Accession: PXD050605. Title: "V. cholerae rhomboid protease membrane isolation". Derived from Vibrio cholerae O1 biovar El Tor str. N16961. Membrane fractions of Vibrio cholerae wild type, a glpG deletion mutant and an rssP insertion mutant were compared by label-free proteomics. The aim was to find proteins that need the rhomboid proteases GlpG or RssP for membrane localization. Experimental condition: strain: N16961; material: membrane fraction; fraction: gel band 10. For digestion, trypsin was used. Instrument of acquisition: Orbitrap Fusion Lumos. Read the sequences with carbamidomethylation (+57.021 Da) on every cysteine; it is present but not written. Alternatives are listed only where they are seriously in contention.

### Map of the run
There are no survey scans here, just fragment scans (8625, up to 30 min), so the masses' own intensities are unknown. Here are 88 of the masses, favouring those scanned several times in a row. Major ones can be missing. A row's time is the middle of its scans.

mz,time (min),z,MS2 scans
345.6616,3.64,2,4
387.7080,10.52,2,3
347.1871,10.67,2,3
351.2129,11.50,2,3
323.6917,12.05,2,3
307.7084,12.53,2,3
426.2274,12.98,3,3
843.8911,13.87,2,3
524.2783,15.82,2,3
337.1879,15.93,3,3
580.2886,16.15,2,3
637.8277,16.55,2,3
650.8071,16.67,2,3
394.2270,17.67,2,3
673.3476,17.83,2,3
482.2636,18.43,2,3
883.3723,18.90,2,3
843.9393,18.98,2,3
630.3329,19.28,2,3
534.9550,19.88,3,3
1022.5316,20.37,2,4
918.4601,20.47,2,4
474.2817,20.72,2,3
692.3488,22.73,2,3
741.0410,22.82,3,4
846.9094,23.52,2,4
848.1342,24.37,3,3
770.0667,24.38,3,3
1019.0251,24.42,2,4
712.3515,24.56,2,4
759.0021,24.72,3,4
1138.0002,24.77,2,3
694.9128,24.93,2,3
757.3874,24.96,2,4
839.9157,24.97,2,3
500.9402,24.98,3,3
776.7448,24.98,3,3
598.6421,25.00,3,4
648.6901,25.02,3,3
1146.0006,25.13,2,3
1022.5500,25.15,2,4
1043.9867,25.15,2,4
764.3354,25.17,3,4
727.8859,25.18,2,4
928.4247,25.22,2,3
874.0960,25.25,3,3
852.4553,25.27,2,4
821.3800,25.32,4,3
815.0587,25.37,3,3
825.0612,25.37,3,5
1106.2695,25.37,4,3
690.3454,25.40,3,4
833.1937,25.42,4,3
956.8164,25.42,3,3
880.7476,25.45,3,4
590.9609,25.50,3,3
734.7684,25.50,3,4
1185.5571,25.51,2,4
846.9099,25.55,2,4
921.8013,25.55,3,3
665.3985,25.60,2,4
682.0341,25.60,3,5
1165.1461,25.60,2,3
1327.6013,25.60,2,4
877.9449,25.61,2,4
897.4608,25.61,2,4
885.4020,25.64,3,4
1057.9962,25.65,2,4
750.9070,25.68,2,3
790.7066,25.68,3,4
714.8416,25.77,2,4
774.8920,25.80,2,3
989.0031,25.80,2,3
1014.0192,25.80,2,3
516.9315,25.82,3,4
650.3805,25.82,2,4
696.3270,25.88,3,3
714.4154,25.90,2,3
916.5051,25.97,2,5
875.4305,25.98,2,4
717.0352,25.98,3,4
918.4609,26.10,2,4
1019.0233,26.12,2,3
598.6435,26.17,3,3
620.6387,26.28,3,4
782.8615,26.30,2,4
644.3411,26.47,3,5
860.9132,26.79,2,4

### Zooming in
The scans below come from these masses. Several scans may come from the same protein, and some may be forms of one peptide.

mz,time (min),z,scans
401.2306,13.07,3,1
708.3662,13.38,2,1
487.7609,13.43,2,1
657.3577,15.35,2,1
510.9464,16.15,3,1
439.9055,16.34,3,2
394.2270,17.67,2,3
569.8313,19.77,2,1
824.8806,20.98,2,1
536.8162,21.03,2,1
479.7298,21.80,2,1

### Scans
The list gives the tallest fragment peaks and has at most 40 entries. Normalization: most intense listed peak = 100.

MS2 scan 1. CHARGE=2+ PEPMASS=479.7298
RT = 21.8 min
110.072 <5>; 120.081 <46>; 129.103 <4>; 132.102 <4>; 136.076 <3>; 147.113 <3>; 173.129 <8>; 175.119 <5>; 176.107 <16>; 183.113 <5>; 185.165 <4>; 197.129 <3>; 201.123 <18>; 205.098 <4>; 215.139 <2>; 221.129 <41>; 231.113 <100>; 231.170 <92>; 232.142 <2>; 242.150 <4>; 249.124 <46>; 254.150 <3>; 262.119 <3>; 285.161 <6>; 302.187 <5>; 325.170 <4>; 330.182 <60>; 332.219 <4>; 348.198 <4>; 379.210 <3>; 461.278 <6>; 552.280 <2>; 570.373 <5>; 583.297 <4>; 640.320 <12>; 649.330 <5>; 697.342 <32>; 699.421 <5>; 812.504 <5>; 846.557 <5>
Fragment ions:
ion	m/z
y1	175.119
y2	232.142
y3	379.210
y5	583.297
y6	640.320
y7	697.342
b3	262.119
immonium F	120.081
Match: GGFGGGFFGR
Chance of being right: 99%
Protein: Signal recognition particle protein (ffh, Q9KUG1)

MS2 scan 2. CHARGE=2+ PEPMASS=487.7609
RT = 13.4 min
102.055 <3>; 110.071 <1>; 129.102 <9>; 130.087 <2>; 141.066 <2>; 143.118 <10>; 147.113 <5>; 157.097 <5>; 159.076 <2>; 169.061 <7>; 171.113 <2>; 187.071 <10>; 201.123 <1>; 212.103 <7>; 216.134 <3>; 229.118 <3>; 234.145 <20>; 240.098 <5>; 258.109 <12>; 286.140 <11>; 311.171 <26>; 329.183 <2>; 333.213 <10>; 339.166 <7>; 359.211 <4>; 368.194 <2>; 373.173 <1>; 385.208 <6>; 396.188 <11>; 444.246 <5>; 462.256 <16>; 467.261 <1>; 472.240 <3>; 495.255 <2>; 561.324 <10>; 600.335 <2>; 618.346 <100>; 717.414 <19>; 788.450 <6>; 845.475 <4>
Fragment ions:
ion	m/z
y1	147.113
y2	234.145
y3	333.213
y4	462.256
y5	561.324
y6	618.346
y7	717.414
y7^2	359.211
y8	788.450
y9	845.475
b2	187.071
b3	258.109
y1-H2O	129.102
y1-NH3	130.087
y2-H2O	216.134
y4-H2O	444.246
y6-H2O	600.335
b2-H2O	169.061
b3-H2O	240.098
b4-H2O	339.166
b5-H2O	396.188
b6-H2O	495.255
a1	102.055
a2	159.076
int. AV-CO	143.118
int. VG	157.097
int. AV	171.113
int. VE-CO	201.123
int. VE	229.118
int. GVE	286.140
int. VGVE	385.208
Match: EGAVGVEVSK
Chance of being right: 99%
Protein: Signal recognition particle protein (ffh, Q9KUG1)

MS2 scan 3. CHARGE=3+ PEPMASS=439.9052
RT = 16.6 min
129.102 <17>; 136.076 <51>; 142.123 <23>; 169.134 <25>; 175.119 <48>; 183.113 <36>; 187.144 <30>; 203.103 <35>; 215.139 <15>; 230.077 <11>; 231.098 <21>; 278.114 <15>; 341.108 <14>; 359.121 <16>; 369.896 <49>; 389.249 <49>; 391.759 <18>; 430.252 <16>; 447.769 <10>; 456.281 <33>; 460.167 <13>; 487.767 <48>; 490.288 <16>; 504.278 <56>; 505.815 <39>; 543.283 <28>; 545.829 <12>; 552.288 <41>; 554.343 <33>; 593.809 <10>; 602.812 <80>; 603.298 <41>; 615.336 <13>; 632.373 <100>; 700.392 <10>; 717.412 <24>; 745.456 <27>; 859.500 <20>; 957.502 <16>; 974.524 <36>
Fragment ions:
ion	m/z
y1	175.119
y3	389.249
y4	504.278
y5	632.373
y6	745.456
y7	859.500
y7^2	430.252
y8	974.524
y8^2	487.767
y9^2	552.288
y10^2	602.812
b2	215.139
y8-NH3	957.502
y9-H2O^2	543.283
y10-H2O^2	593.809
a2	187.144
int. TE-CO	203.103
int. DN	230.077
int. TE	231.098
int. EDN-H2O	341.108
int. EDN	359.121
int. TEDN	460.167
Match: LTEDNIKDTLR
Chance of being right: 99%
Protein: Signal recognition particle protein (ffh, Q9KUG1)

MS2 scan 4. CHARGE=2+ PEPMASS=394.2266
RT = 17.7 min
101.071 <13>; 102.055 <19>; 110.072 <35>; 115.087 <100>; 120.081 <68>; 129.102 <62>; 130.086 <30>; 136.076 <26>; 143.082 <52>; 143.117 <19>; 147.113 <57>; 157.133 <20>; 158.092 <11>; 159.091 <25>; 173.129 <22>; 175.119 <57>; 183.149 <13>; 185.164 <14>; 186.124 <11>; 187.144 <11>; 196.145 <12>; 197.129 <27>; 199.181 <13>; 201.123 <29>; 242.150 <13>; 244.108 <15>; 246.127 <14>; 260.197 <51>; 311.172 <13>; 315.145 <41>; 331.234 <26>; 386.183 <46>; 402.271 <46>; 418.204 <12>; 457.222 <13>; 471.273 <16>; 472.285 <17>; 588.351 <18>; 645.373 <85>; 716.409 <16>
Fragment ions:
ion	m/z
y1	147.113
y2	260.197
y3	331.234
y4	402.271
y5	588.351
y6	645.373
y7	716.409
b2	143.082
b4	386.183
b5	457.222
y1-H2O	129.102
y1-NH3	130.086
a2	115.087
int. GW	244.108
int. AGW	315.145
immonium W	159.091
Match: AAGWAALK
Chance of being right: 99%
Protein: Ribose-5-phosphate isomerase A (rpiA, Q9KP93)

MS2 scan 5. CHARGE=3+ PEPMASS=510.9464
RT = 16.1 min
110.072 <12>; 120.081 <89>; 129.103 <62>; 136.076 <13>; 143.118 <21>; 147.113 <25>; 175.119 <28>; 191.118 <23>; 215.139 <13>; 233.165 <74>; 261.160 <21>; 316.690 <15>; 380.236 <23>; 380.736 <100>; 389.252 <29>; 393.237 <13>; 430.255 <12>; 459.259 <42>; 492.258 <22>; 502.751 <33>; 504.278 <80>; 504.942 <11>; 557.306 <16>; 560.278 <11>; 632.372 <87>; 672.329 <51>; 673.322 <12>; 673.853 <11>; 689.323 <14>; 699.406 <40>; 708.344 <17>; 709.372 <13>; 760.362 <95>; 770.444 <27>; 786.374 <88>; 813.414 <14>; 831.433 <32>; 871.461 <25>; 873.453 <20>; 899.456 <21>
Relative to scan 3, this peptide measures about 213.12 Da heavier. The peaks in common include that scan's y1, y3, y4, y5 and y7^2.
Fragment ions:
ion	m/z
y1	175.119
y3	389.252
y4	504.278
y5	632.372
y5^2	316.690
y7^2	430.255
b5	557.306
b6	672.329
b7	786.374
b8	899.456
a8	871.461
prec-H2O^3	504.942
Match: GRLTEDNIKDTLR
Chance of being right: 99%
Protein: Signal recognition particle protein (ffh, Q9KUG1)

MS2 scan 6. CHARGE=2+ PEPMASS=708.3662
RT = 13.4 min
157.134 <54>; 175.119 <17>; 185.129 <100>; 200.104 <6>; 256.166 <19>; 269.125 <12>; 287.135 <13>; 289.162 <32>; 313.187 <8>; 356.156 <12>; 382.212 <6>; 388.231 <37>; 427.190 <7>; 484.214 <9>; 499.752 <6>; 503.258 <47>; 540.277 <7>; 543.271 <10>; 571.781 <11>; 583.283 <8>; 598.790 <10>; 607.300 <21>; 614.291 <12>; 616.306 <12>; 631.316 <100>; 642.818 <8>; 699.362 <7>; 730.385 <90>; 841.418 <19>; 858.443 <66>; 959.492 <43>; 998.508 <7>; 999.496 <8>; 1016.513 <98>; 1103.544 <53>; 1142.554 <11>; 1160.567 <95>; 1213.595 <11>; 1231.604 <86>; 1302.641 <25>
Fragment ions:
ion	m/z
y1	175.119
y2	289.162
y3	388.231
y4	503.258
y5	631.316
y6	730.385
y7	858.443
y8	959.492
y9	1016.513
y10	1103.544
y11	1160.567
y12	1231.604
y12^2	616.306
y13	1302.641
b2	185.129
b3	256.166
b4	313.187
y5-NH3	614.291
y7-NH3	841.418
y9-H2O	998.508
y9-H2O^2	499.752
y10-H2O^2	543.271
y11-H2O	1142.554
y11-H2O^2	571.781
y12-H2O	1213.595
y12-H2O^2	607.300
y13-H2O^2	642.818
b5-H2O	382.212
b7-H2O	540.277
a2	157.134
prec-H2O^2	699.362
int. AAG	200.104
int. GTQ-H2O	269.125
int. GTQ	287.135
Match: IAAGSGTQVQDVNR
Chance of being right: 99%
Protein: Signal recognition particle protein (ffh, Q9KUG1)

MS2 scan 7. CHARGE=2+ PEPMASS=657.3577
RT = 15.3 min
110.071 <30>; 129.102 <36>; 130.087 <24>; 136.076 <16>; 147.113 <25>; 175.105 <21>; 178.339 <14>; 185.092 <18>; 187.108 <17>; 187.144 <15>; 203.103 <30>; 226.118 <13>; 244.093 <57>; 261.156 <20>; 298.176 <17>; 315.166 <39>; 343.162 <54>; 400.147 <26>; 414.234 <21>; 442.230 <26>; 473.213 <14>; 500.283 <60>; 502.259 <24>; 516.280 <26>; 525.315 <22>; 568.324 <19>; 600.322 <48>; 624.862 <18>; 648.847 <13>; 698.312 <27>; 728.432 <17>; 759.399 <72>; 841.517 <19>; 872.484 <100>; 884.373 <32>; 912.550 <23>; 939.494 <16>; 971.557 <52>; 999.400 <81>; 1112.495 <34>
Fragment ions:
ion	m/z
y1	147.113
y5	500.283
y8	759.399
y9	872.484
y10	971.557
b3	244.093
b4	343.162
b5	442.230
y1-H2O	129.102
y1-NH3	130.087
a4	315.166
a5	414.234
prec-NH3^2	648.847
Match: GADVVITGTPQGAK
Chance of being right: 90%
Protein: Ribose-5-phosphate isomerase A (rpiA, Q9KP93)

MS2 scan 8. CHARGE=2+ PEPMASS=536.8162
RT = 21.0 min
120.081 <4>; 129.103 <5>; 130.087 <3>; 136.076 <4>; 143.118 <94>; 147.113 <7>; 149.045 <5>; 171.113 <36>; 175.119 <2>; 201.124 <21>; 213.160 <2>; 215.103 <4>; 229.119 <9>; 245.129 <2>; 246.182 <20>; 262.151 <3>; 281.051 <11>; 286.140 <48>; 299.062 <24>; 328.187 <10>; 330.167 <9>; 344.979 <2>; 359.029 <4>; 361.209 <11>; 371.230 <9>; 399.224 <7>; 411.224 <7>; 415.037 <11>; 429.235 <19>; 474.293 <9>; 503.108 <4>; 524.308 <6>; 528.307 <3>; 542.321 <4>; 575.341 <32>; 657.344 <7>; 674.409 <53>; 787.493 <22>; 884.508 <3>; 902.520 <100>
Fragment ions:
ion	m/z
y1	147.113
y2	246.182
y3	361.209
y4	474.293
y5	575.341
y6	674.409
y7	787.493
y8	902.520
b2	171.113
b3	286.140
b4	399.224
y1-H2O	129.103
y1-NH3	130.087
y8-H2O	884.508
a2	143.118
a4	371.230
prec-NH3^2	528.307
int. VT	201.124
int. IV	213.160
int. VD	215.103
int. DI	229.119
int. VDI	328.187
int. TLD	330.167
int. DIVT	429.235
Match: AVDIVTLDVK
Chance of being right: 99%
Protein: Ribosomal silencing factor RsfS (rsfS, Q9KTF0)

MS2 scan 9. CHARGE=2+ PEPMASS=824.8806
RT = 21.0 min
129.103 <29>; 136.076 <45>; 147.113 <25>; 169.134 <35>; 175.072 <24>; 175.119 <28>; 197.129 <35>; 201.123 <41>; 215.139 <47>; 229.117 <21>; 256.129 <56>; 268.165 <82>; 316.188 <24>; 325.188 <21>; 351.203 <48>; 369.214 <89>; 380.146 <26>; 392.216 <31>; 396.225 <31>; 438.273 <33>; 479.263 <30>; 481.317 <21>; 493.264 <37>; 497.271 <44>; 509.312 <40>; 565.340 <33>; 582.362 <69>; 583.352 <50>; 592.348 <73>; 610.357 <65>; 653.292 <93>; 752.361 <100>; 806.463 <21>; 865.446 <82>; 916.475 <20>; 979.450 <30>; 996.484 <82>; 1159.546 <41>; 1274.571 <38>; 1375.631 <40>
Fragment ions:
ion	m/z
y1	147.113
y4	392.216
y5	493.264
y6	653.292
y7	752.361
y8	865.446
y10	1159.546
y11	1274.571
y12	1375.631
b2	175.072
b9	996.484
y1-H2O	129.103
y9-NH3	979.450
b3-H2O	256.129
int. VT	201.123
int. TDY	380.146
immonium Y	136.076
Match: SSVTDYMIVCTGTSK
Chance of being right: 99%
Protein: Ribosomal silencing factor RsfS (rsfS, Q9KTF0)

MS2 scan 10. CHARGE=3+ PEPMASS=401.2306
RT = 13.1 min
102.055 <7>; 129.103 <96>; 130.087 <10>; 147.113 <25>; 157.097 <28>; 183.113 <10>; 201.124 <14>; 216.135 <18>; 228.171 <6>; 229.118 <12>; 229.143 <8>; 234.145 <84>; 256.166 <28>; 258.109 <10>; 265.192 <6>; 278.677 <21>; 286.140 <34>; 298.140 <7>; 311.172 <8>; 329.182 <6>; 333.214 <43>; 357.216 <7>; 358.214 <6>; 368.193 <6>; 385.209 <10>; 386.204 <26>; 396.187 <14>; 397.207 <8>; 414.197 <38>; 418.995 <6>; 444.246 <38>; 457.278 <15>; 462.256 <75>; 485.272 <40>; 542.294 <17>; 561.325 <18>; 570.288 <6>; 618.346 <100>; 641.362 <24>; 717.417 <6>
Against scan 2, the neutral mass is about 227.16 Da heavier. Shared peaks include scan 2's y1, y2, y3, y4, y5, y6 and y7. Shifted by that mass: scan 2's b3 to 485.272 (b5 here).
Fragment ions:
ion	m/z
y1	147.113
y2	234.145
y3	333.214
y4	462.256
y5	561.325
y6	618.346
y7	717.417
b2	228.171
b3	357.216
b5	485.272
b7	641.362
y1-H2O	129.103
y1-NH3	130.087
y2-H2O	216.135
y4-H2O	444.246
b4-NH3	397.207
a5	457.278
int. VG	157.097
int. VE-CO	201.124
int. VE	229.118
int. VGV	256.166
int. EGA	258.109
int. GVE	286.140
int. VGVE	385.209
int. KEGA	386.204
immonium E	102.055
Match: VKEGAVGVEVSK
Chance of being right: 99%
Protein: Signal recognition particle protein (ffh, Q9KUG1)

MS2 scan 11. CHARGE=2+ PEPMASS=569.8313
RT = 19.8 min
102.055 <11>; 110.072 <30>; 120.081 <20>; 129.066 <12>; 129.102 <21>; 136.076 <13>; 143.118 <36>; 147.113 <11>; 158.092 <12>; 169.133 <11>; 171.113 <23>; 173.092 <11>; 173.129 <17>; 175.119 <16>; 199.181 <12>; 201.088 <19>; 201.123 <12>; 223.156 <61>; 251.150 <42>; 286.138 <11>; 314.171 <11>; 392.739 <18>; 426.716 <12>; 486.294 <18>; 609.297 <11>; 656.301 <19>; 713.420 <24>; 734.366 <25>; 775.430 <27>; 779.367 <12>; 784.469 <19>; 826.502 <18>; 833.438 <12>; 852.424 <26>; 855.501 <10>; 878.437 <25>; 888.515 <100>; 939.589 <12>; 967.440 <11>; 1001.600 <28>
Fragment ions:
ion	m/z
y1	175.119
y7	775.430
y8	888.515
y9	1001.600
b2	251.150
y1-NH3	158.092
a2	223.156
int. IAE	314.171
immonium E	102.055
immonium H	110.072
Match: HIISIAELSR
Chance of being right: 90%
Protein: Aspartate carbamoyltransferase catalytic subunit (pyrB, Q9KP66)

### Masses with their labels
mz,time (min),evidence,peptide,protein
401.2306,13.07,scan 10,VKEGAVGVEVSK,ffh
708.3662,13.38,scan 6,IAAGSGTQVQDVNR,ffh
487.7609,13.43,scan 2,EGAVGVEVSK,ffh
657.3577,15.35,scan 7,GADVVITGTPQGAK,rpiA
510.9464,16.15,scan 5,GRLTEDNIKDTLR,ffh
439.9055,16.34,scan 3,LTEDNIKDTLR,ffh
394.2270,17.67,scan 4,AAGWAALK,rpiA
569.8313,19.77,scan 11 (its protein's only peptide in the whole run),HIISIAELSR,pyrB (rests on one peptide)
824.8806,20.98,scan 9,SSVTDYMIVCTGTSK,rsfS
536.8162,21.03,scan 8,AVDIVTLDVK,rsfS
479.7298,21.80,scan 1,GGFGGGFFGR,ffh

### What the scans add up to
- Scans 1, 2, 3, 5, 6 and 10: 6 peptides of Signal recognition particle protein (ffh, Q9KUG1). These scans cover residues 20-32, 55-66, 402-415 and 452-461 of its 461 residues.
- Scans 4 and 7: 2 peptides of Ribose-5-phosphate isomerase A (rpiA, Q9KP93). These scans cover residues 9-16 and 202-215 of its 218 residues.
- Scans 8 and 9: 2 peptides of Ribosomal silencing factor RsfS (rsfS, Q9KTF0). These scans cover residues 19-28 and 31-45 of its 105 residues.